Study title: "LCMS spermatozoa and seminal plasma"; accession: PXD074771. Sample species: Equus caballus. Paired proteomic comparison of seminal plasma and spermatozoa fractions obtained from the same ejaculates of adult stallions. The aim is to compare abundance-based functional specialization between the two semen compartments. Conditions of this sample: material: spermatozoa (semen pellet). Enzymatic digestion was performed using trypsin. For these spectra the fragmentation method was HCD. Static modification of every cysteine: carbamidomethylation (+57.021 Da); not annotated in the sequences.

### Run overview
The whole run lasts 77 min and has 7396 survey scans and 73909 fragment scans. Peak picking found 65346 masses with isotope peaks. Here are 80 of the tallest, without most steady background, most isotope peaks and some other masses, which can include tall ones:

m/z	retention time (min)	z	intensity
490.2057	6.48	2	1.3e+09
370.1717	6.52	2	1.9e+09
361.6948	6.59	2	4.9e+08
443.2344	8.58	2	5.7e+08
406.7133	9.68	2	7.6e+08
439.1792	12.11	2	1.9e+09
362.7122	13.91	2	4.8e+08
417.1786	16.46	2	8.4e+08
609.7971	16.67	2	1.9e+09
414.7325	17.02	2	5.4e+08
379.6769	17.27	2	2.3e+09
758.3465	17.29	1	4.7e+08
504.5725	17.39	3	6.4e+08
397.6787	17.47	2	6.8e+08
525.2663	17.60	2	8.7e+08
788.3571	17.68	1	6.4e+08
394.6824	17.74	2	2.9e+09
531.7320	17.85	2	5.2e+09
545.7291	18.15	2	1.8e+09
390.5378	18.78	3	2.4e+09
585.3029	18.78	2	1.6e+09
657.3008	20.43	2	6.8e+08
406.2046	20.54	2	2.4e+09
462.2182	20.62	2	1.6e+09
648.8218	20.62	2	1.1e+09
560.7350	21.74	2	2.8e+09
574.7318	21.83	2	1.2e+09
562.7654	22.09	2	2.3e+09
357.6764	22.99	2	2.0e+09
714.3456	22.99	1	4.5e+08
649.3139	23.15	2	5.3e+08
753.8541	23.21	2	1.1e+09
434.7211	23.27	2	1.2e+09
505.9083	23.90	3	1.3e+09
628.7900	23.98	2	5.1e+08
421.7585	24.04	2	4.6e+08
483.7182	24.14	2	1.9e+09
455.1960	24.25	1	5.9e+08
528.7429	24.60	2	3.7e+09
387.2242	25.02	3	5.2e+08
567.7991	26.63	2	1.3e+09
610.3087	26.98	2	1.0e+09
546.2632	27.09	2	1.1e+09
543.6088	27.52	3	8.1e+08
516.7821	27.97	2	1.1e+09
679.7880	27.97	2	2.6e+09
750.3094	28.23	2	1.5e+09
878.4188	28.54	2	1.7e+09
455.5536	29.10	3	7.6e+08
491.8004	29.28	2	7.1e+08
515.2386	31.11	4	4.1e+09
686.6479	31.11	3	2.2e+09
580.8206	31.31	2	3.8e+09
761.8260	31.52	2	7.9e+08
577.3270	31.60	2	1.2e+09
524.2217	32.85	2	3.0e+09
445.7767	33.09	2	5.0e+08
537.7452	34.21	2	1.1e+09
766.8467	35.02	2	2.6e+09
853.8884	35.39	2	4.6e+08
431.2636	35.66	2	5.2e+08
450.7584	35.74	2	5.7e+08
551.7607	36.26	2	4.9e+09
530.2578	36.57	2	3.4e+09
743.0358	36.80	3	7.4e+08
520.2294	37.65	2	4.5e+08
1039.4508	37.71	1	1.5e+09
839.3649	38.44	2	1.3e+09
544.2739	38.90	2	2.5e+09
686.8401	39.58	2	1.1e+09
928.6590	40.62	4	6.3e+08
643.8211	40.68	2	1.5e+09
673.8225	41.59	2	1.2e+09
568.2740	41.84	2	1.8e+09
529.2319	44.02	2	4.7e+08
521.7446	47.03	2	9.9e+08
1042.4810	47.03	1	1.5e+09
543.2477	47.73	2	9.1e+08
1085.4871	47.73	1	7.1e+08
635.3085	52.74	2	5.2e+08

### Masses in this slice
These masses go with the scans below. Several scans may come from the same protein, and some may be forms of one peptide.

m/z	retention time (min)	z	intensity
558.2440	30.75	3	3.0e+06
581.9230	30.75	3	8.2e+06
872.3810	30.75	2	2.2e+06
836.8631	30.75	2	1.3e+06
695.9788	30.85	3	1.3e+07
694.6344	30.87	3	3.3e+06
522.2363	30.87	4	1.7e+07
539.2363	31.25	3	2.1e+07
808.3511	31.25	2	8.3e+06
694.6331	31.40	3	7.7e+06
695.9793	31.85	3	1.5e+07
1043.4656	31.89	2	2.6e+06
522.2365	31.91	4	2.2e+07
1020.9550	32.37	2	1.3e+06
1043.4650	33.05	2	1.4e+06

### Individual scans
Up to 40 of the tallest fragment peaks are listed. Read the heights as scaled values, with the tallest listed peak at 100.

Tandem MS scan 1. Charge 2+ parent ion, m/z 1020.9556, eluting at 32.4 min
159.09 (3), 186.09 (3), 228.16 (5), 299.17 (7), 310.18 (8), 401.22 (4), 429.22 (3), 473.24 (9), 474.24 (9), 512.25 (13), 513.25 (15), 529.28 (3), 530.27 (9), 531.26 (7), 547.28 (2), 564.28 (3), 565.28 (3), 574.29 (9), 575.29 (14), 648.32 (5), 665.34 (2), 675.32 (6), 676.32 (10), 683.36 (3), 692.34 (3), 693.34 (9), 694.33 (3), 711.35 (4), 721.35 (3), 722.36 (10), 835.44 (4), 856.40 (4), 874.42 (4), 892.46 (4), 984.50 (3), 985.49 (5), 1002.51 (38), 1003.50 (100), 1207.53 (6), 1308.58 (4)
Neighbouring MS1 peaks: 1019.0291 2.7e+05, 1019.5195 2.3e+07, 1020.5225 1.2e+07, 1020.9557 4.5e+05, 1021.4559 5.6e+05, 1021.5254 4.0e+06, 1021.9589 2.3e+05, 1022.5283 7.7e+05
Fragment annotation: none
Proposed sequence: unassigned

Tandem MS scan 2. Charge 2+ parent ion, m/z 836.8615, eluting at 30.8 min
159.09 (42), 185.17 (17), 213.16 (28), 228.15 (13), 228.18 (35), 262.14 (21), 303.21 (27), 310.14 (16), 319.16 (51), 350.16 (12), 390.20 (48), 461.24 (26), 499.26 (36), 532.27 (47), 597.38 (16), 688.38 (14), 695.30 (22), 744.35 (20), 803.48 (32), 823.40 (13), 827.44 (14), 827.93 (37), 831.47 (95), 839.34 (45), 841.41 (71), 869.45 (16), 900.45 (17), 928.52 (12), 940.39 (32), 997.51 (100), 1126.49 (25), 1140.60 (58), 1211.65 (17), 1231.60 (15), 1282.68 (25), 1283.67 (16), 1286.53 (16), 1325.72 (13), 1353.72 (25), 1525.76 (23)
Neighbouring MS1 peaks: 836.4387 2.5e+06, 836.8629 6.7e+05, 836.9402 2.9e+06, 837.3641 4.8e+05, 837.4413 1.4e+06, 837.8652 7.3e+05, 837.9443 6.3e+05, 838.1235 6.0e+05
Fragment annotation:
* 159.09 = imm W
* 350.16 = y3
* 839.34 = y7
* 940.39 = y8
* 1126.49 = y10
* 1286.53 = y11
Proposed sequence: ISWCSVTPNYDHHG (very likely, 85%)

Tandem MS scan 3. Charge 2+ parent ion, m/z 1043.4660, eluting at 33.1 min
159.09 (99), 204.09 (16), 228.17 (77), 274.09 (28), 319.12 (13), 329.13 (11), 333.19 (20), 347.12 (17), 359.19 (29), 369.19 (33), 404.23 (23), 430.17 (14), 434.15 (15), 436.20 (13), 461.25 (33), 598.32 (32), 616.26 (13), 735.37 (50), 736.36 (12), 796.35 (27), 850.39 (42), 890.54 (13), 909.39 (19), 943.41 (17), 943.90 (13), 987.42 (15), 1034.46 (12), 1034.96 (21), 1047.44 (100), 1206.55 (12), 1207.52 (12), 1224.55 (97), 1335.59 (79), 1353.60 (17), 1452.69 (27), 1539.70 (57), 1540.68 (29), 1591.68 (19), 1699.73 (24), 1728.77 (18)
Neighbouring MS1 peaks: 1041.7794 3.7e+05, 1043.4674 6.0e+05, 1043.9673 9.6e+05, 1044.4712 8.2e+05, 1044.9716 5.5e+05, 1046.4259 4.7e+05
Against scan 2, this peptide measures about 413.21 Da heavier. Moved by the same mass: scan 2's y8 to 1353.60 (y11 here), y10 to 1539.70 (y13 here), y11 to 1699.73 (y14 here).
Fragment annotation:
* 159.09 = imm W
* 319.12 = internal WC-CO
* 333.19 = y2
* 347.12 = internal WC
* 369.19 = b3-H2O
* 404.23 = y3
* 434.15 = internal SWC
* 461.25 = y4
* 598.32 = y5
* 616.26 = b5-H2O
* 735.37 = y6
* 850.39 = y7
* 943.41 = y15++
* 1034.46 = parent-H2O++
* 1034.96 = parent-NH3++
* 1206.55 = y10-H2O
* 1207.52 = y10-NH3
* 1224.55 = y10
* 1335.59 = y11-H2O
* 1353.60 = y11
* 1452.69 = y12
* 1539.70 = y13
* 1699.73 = y14
Proposed sequence: ISWCSVT(fo)PNYDHHGAWK (very likely, 90%)

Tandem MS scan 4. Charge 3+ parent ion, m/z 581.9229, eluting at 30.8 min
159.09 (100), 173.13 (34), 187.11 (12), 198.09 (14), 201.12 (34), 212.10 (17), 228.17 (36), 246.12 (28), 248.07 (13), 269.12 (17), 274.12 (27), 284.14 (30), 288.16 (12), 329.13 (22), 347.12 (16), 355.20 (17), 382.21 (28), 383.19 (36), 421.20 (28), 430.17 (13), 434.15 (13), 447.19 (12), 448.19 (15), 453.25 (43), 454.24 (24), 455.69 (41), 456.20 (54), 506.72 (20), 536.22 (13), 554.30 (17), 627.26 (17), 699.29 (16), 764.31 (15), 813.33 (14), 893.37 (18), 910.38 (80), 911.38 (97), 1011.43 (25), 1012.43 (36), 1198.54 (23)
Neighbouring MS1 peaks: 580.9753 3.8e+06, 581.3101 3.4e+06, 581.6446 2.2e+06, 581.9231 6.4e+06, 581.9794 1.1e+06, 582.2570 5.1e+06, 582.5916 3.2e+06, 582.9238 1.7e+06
Against scan 2, the neutral mass is about 71.04 Da heavier. The two peak together, so the shorter may have broken off the longer in the ion source. Moved by the same mass: scan 2's y3 to 421.20 (y4 here), y7 to 910.38 (y8 here), y8 to 1011.43 (y9 here).
Fragment annotation:
* 159.09 = imm W
* 173.13 = a2
* 201.12 = b2
* 284.14 = y3
* 288.16 = internal SVT
* 421.20 = y4
* 434.15 = internal SWC
* 448.19 = internal CSVT
* 455.69 = y8++
* 536.22 = y5
* 699.29 = y6
* 764.31 = internal PNYDHH
* 813.33 = y7
* 910.38 = y8
* 1011.43 = y9
Proposed sequence: ISWCSVTPNYDHHGA (near certain, 99%)

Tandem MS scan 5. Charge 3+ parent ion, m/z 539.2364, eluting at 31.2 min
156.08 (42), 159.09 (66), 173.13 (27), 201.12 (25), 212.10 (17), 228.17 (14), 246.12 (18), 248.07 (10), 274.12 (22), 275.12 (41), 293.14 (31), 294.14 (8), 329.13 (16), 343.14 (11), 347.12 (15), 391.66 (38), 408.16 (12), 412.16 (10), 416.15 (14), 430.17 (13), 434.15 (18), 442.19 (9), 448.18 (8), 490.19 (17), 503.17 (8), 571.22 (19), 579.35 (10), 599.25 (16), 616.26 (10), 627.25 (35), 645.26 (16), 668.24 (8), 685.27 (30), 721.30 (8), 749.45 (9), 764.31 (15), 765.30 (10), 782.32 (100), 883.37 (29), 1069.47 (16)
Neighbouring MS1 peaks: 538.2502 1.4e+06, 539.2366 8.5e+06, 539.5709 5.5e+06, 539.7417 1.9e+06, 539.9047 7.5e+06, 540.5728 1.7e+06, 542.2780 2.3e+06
Compared with scan 2, the neutral mass is about 57.02 Da lighter. Shifted by that mass: scan 2's y3 to 293.14 (y2 here), y7 to 782.32 (y6 here), y8 to 883.37 (y7 here), y10 to 1069.47 (y9 here).
Fragment annotation:
* 156.08 = y1
* 159.09 = imm W
* 173.13 = a2
* 201.12 = b2
* 212.10 = internal PN
* 246.12 = internal SW-CO
* 248.07 = internal CS
* 274.12 = internal SW
* 275.12 = y2-H2O
* 293.14 = y2
* 343.14 = y5++
* 347.12 = internal WC
* 391.66 = y6++
* 408.16 = y3
* 434.15 = internal SWC
* 442.19 = y7++
* 448.18 = internal CSVT
* 490.19 = internal PNYD
* 571.22 = y4
* 616.26 = b5-H2O
* 627.25 = internal PNYDH
* 668.24 = y5-NH3
* 685.27 = y5
* 764.31 = y6-H2O
* 782.32 = y6
* 883.37 = y7
* 1069.47 = y9
Proposed sequence: ISWCSVTPNYDHH (near certain, 99%)

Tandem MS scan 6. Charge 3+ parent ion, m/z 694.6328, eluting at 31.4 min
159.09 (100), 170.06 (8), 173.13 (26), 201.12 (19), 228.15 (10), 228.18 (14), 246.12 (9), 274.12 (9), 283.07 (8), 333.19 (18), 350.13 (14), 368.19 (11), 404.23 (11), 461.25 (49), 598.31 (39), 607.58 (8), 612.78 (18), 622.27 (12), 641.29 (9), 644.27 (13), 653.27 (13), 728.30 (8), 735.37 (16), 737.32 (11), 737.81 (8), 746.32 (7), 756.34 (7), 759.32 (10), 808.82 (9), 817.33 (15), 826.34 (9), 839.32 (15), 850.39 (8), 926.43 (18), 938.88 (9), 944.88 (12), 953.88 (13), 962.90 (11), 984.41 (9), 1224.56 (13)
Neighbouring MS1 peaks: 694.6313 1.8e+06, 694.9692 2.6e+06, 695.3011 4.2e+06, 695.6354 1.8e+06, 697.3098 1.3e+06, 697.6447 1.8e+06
Fragment annotation: none
Proposed sequence: unassigned

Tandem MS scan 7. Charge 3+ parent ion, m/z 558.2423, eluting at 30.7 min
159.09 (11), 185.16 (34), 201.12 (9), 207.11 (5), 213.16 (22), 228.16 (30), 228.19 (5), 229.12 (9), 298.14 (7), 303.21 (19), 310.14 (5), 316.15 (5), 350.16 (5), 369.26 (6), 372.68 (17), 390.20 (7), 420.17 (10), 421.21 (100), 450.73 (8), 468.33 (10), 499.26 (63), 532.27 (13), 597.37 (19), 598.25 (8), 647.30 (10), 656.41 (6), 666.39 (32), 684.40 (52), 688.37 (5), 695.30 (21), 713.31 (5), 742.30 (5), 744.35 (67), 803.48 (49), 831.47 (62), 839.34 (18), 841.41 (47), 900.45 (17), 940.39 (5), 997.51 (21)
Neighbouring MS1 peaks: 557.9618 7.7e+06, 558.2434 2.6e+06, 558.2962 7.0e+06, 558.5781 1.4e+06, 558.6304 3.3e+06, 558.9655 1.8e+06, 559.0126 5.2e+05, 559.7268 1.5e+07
Same neutral mass as scan 2, in a different charge state and at about the same time. Recurring here: scan 2's y3, y7 and y8.
Fragment annotation:
* 159.09 = imm W
* 201.12 = b2
* 350.16 = y3
* 420.17 = y7++
* 839.34 = y7
* 940.39 = y8
Proposed sequence: ISWCSVTPNYDHHG (likely, 80%)

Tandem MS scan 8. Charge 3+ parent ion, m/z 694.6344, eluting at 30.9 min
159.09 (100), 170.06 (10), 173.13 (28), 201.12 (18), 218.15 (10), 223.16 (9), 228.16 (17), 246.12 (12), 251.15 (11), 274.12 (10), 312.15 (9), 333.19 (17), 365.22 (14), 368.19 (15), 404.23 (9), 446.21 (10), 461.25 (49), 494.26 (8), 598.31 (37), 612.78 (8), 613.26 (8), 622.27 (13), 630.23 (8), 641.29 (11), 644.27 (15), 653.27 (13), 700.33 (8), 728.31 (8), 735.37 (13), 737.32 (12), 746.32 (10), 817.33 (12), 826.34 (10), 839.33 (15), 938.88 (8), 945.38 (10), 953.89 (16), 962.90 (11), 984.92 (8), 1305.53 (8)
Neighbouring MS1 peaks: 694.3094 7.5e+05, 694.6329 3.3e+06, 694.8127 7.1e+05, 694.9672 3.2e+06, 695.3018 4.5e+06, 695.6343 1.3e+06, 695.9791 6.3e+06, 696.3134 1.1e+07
Fragment annotation:
* 159.09 = imm W
* 173.13 = a2
* 201.12 = b2
* 246.12 = internal SW-CO
* 274.12 = internal SW
* 333.19 = y2
* 368.19 = y6++
* 404.23 = y3
* 461.25 = y4
* 598.31 = y5
* 735.37 = y6
* 984.92 = y16++
Proposed sequence: ISWCSVTPNYDHHGAWK plus an aluminium ion in place of three protons (+23.958 Da), site not determined (toss-up, 40%)

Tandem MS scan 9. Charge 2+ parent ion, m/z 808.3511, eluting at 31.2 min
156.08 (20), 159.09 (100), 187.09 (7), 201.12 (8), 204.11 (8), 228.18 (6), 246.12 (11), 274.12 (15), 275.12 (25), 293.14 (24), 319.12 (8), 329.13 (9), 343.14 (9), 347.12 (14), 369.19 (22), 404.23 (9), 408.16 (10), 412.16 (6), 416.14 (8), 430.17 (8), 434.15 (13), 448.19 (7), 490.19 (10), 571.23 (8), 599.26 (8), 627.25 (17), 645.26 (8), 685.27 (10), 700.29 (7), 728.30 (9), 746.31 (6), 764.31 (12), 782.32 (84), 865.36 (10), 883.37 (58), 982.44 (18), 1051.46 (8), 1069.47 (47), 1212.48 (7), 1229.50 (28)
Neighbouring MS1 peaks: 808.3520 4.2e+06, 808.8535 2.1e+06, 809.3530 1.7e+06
The same neutral mass as scan 5, at another charge and at about the same time. Shared peaks include scan 5's y1, y2, y3, y4, y5, y6, y7 and y9.
Fragment annotation:
* 156.08 = y1
* 159.09 = imm W
* 201.12 = b2
* 246.12 = internal SW-CO
* 274.12 = internal SW
* 275.12 = y2-H2O
* 293.14 = y2
* 319.12 = internal WC-CO
* 347.12 = internal WC
* 369.19 = b3-H2O
* 408.16 = y3
* 434.15 = internal SWC
* 448.19 = internal CSVT
* 490.19 = internal PNYD
* 571.23 = y4
* 627.25 = internal PNYDH
* 685.27 = y5
* 764.31 = y6-H2O
* 782.32 = y6
* 865.36 = y7-H2O
* 883.37 = y7
* 982.44 = y8
* 1051.46 = y9-H2O
* 1069.47 = y9
* 1229.50 = y10
Proposed sequence: ISWCSVTPNYDHH (near certain, 99%)

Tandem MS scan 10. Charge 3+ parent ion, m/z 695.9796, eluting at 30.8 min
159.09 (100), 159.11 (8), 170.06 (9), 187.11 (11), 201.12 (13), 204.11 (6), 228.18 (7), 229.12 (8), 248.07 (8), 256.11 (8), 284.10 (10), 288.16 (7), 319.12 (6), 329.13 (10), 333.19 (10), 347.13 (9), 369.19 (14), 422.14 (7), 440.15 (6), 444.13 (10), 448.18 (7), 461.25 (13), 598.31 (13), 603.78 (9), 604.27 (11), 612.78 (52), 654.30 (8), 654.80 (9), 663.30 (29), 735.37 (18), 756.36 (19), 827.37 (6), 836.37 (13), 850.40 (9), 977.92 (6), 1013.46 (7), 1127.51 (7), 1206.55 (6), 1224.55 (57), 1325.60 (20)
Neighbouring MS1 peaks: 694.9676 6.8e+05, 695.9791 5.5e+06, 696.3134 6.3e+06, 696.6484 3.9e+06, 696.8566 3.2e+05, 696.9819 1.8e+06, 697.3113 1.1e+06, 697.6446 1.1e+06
The same neutral mass as scan 3, at another charge, but 2 min earlier. A modification may sit on another residue here, which would move the fragments between the two sites. Shared peaks include scan 3's y2, y4, y5, y6, y7 and y10.
Fragment annotation:
* 159.09 = imm W
* 159.11 = internal SV-CO
* 187.11 = internal SV
* 201.12 = a2
* 229.12 = b2
* 248.07 = internal CS
* 288.16 = internal SVT
* 333.19 = y2
* 448.18 = internal CSVT
* 461.25 = y4
* 598.31 = y5
* 603.78 = y10-H2O++
* 604.27 = y10-NH3++
* 612.78 = y10++
* 654.30 = y11-H2O++
* 654.80 = y11-H2O++ iso1
* 663.30 = y11++
* 735.37 = y6
* 756.36 = y13++
* 827.37 = y14-H2O++
* 836.37 = y14++
* 850.40 = y7
* 1013.46 = y8
* 1127.51 = y9
* 1206.55 = y10-H2O
* 1224.55 = y10
* 1325.60 = y11
Proposed sequence: (fo)-ISWCSVTPNYDHHGAWK (likely, 75%); IS(fo)WCSVTPNYDHHGAWK (long shot, 15%)
Too few site-determining ions to place the modification firmly.

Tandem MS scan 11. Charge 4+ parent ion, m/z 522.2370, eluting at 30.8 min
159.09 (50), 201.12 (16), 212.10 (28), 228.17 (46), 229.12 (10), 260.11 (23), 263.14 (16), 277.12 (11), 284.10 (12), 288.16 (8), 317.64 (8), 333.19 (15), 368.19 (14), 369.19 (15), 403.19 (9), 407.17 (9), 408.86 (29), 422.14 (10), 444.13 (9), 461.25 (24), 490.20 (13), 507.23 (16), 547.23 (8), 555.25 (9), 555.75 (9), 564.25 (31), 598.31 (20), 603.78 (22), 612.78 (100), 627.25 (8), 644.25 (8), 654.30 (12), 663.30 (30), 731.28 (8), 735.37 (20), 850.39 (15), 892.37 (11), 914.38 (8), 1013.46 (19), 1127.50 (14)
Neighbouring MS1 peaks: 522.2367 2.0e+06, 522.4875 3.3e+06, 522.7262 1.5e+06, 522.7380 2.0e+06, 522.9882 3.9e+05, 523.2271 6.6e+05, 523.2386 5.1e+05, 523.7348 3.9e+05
The same neutral mass as scan 3, at another charge, but 2 min earlier. A modification may sit on another residue here, which would move the fragments between the two sites. Recurring here: that scan's y2, y4, y5, y6 and y7.
Fragment annotation:
* 159.09 = imm W
* 201.12 = b2
* 212.10 = internal PN
* 333.19 = y2
* 368.19 = y6++
* 369.19 = b3-H2O
* 403.19 = internal HHGA
* 408.86 = y10+++
* 461.25 = y4
* 490.20 = internal PNYD
* 507.23 = y8++
* 547.23 = b4
* 555.25 = y9-H2O++
* 555.75 = y9-NH3++
* 564.25 = y9++
* 598.31 = y5
* 603.78 = y10-H2O++
* 612.78 = y10++
* 627.25 = internal PNYDH
* 644.25 = b5-H2O
* 654.30 = y11-H2O++
* 663.30 = y11++
* 735.37 = y6
* 850.39 = y7
* 1013.46 = y8
* 1127.50 = y9
Proposed sequence: ISWCS(fo)VTPNYDHHGAWK (toss-up, 60%); (fo)-ISWCSVTPNYDHHGAWK (long shot, 20%)
Too few site-determining ions to place the modification firmly.

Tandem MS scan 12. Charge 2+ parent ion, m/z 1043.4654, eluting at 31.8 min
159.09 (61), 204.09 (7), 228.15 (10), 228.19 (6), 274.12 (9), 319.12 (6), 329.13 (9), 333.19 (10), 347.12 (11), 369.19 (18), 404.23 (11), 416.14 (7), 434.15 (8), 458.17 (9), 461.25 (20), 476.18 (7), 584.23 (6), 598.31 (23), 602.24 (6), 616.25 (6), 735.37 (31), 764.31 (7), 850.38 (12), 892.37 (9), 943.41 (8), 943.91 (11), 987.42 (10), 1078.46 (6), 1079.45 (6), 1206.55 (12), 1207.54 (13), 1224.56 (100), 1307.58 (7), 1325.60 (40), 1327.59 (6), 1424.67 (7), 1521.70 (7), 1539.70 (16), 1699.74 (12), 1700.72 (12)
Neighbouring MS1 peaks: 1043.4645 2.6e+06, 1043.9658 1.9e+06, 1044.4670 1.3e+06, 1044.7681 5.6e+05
The same precursor as scan 3. A modification may sit on another residue here, which would move the fragments between the two sites. The peaks in common include that scan's y3, y4, y5, y6, y10, y13, y14 and y15++.
Fragment annotation:
* 159.09 = imm W
* 274.12 = internal SW
* 319.12 = internal WC-CO
* 333.19 = y2
* 347.12 = internal WC
* 369.19 = b3-H2O
* 404.23 = y3
* 416.14 = internal SWC-H2O
* 434.15 = internal SWC
* 461.25 = y4
* 476.18 = internal CS(fo)VT
* 598.31 = y5
* 735.37 = y6
* 764.31 = internal PNYDHH
* 943.41 = y15++
* 943.91 = y15++ iso1
* 1206.55 = y10-H2O
* 1207.54 = y10-NH3
* 1224.56 = y10
* 1307.58 = y11-H2O
* 1325.60 = y11
* 1424.67 = y12
* 1521.70 = y13-H2O
* 1539.70 = y13
* 1699.74 = y14
Proposed sequence: ISWCS(fo)VTPNYDHHGAWK (very likely, 90%)

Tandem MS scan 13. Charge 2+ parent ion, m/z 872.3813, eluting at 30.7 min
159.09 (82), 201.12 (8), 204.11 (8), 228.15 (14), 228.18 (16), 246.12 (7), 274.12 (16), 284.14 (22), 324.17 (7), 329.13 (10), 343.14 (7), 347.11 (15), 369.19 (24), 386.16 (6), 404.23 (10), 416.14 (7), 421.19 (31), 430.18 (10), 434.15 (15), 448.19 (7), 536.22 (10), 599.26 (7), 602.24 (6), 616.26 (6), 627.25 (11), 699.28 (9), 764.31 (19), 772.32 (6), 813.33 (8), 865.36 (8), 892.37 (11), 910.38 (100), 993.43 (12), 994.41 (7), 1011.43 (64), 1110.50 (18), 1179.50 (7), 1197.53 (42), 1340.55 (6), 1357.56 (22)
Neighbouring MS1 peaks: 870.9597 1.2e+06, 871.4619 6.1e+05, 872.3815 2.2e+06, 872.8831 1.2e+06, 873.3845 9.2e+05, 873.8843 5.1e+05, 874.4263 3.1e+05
Same neutral mass as scan 4, at another charge and at about the same time. Shared peaks include scan 4's b2, y3, y4, y5, y6, y7, y8 and y9.
Fragment annotation:
* 159.09 = imm W
* 201.12 = b2
* 246.12 = internal SW-CO
* 274.12 = internal SW
* 284.14 = y3
* 347.11 = internal WC
* 369.19 = b3-H2O
* 416.14 = internal SWC-H2O
* 421.19 = y4
* 434.15 = internal SWC
* 448.19 = internal CSVT
* 536.22 = y5
* 616.26 = b5-H2O
* 627.25 = internal PNYDH
* 699.28 = y6
* 764.31 = internal PNYDHH
* 772.32 = y13++
* 813.33 = y7
* 892.37 = y8-H2O
* 910.38 = y8
* 993.43 = y9-H2O
* 994.41 = y9-NH3
* 1011.43 = y9
* 1110.50 = y10
* 1179.50 = y11-H2O
* 1197.53 = y11
* 1357.56 = y12
Proposed sequence: ISWCSVTPNYDHHGA (near certain, 99%)

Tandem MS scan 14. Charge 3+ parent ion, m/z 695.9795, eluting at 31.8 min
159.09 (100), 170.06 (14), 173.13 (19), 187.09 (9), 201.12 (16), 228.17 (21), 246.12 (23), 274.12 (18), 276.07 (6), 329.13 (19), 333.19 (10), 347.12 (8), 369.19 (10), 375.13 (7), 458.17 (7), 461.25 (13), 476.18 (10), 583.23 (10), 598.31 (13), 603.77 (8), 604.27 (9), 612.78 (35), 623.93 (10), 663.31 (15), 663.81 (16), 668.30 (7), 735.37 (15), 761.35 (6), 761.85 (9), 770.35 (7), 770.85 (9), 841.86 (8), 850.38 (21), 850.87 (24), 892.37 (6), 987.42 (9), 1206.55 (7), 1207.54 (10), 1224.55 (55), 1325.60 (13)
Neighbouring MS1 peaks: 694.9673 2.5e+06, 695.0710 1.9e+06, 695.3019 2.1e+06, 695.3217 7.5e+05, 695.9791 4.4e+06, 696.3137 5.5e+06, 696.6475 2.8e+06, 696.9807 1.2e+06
The same neutral mass as scan 12, in a different charge state and at about the same time. Recurring here: that scan's y2, y4, y5, y6, y10 and y11.
Fragment annotation:
* 159.09 = imm W
* 173.13 = a2
* 201.12 = b2
* 246.12 = internal SW-CO
* 274.12 = internal SW
* 276.07 = internal CS(fo)
* 333.19 = y2
* 347.12 = internal WC
* 369.19 = b3-H2O
* 461.25 = y4
* 476.18 = internal CS(fo)VT
* 598.31 = y5
* 603.77 = y10-H2O++
* 604.27 = y10-H2O++ iso1
* 612.78 = y10++
* 663.31 = y11++
* 663.81 = y11++ iso1
* 735.37 = y6
* 761.35 = y13-H2O++
* 761.85 = y13-NH3++
* 770.35 = y13++
* 770.85 = y13++ iso1
* 841.86 = b14++
* 1206.55 = y10-H2O
* 1224.55 = y10
* 1325.60 = y11
Proposed sequence: ISWCS(fo)VTPNYDHHGAWK (very likely, 85%)

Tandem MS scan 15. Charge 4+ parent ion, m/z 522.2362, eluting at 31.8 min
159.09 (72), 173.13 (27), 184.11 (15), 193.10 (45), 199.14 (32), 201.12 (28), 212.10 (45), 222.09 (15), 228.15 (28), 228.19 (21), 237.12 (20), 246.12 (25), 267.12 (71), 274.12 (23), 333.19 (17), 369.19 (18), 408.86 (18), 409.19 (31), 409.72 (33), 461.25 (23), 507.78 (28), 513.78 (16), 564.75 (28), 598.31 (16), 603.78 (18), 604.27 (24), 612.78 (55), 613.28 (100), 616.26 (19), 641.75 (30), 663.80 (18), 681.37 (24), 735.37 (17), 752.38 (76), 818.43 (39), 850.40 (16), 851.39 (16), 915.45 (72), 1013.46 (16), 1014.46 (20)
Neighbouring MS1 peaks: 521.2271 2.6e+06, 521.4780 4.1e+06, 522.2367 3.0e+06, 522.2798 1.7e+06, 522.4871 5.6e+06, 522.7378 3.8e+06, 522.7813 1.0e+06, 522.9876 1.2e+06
Same neutral mass as scan 12, in a different charge state and at about the same time. A modification may sit on another residue here, which would move the fragments between the two sites. Recurring here: scan 12's y2, y4, y5 and y6.
Fragment annotation:
* 159.09 = imm W
* 173.13 = a2
* 201.12 = b2
* 333.19 = y2
* 369.19 = b3-H2O
* 408.86 = y10+++
* 461.25 = y4
* 598.31 = y5
* 603.78 = y10-H2O++
* 604.27 = y10-NH3++
* 612.78 = y10++
* 616.26 = b5-H2O
* 735.37 = y6
* 850.40 = y7
* 1013.46 = y8
* 1014.46 = y8 iso1
Proposed sequence: ISWCSVT(fo)PNYDHHGAWK (likely, 70%); ISWCS(fo)VTPNYDHHGAWK (long shot, 15%)
Too few site-determining ions to place the modification firmly.

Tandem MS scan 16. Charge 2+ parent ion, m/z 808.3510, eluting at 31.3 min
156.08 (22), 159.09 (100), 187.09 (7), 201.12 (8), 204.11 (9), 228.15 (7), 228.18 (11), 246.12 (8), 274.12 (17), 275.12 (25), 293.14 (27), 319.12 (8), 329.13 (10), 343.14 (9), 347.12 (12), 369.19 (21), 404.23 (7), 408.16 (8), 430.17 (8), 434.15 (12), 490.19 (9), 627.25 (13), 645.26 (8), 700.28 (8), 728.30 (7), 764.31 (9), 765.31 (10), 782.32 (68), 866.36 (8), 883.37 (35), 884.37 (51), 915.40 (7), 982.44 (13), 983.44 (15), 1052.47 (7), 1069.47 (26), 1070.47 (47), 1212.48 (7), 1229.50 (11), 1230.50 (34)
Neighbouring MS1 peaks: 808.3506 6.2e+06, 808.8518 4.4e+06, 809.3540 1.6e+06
Same neutral mass as scan 5, in a different charge state and at about the same time. Shared peaks include that scan's b2, y1, y2, y3, y6, y7 and y9.
Fragment annotation:
* 156.08 = y1
* 159.09 = imm W
* 201.12 = b2
* 246.12 = internal SW-CO
* 274.12 = internal SW
* 275.12 = y2-H2O
* 293.14 = y2
* 319.12 = internal WC-CO
* 347.12 = internal WC
* 369.19 = b3-H2O
* 408.16 = y3
* 434.15 = internal SWC
* 490.19 = internal PNYD
* 627.25 = internal PNYDH
* 764.31 = y6-H2O
* 782.32 = y6
* 883.37 = y7
* 982.44 = y8
* 983.44 = y8 iso1
* 1069.47 = y9
* 1212.48 = y10-NH3
* 1229.50 = y10
Proposed sequence: ISWCSVTPNYDHH (near certain, 99%)

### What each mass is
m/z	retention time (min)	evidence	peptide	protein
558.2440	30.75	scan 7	ISWCSVTPNYDHHG (uncertain)	Seminal plasma protein HSP-1 (P81121), if the peptide is right
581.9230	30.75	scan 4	ISWCSVTPNYDHHGA	Seminal plasma protein HSP-1 (P81121)
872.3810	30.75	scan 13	ISWCSVTPNYDHHGA	Seminal plasma protein HSP-1 (P81121)
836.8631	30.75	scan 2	ISWCSVTPNYDHHG	Seminal plasma protein HSP-1 (P81121)
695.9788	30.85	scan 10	(fo)-ISWCSVTPNYDHHGAWK (site uncertain)	Seminal plasma protein HSP-1 (P81121)
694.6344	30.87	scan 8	ISWCSVTPNYDHHGAWK with an aluminium ion in place of three protons (+23.958 Da) (unlocalised) (only a guess)	Seminal plasma protein HSP-1 (P81121), if the peptide is right
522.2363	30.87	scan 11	ISWCS(fo)VTPNYDHHGAWK (uncertain)	Seminal plasma protein HSP-1 (P81121), if the peptide is right
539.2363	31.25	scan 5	ISWCSVTPNYDHH	Seminal plasma protein HSP-1 (P81121)
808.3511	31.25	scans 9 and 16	ISWCSVTPNYDHH	Seminal plasma protein HSP-1 (P81121)
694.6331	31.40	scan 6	not assigned	-
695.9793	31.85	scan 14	ISWCS(fo)VTPNYDHHGAWK	Seminal plasma protein HSP-1 (P81121)
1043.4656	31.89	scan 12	ISWCS(fo)VTPNYDHHGAWK	Seminal plasma protein HSP-1 (P81121)
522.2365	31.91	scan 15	ISWCSVT(fo)PNYDHHGAWK (site uncertain)	Seminal plasma protein HSP-1 (P81121)
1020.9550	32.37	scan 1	not assigned	-
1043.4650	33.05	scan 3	ISWCSVT(fo)PNYDHHGAWK	Seminal plasma protein HSP-1 (P81121)

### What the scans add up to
- Scans 2, 3, 4, 5, 9, 10, 12, 13, 14, 15 and 16: 4 peptides of Seminal plasma protein HSP-1 (P81121). These scans cover residues 102-118 of its 120 residues. Scans 7, 8 and 11 may belong here too.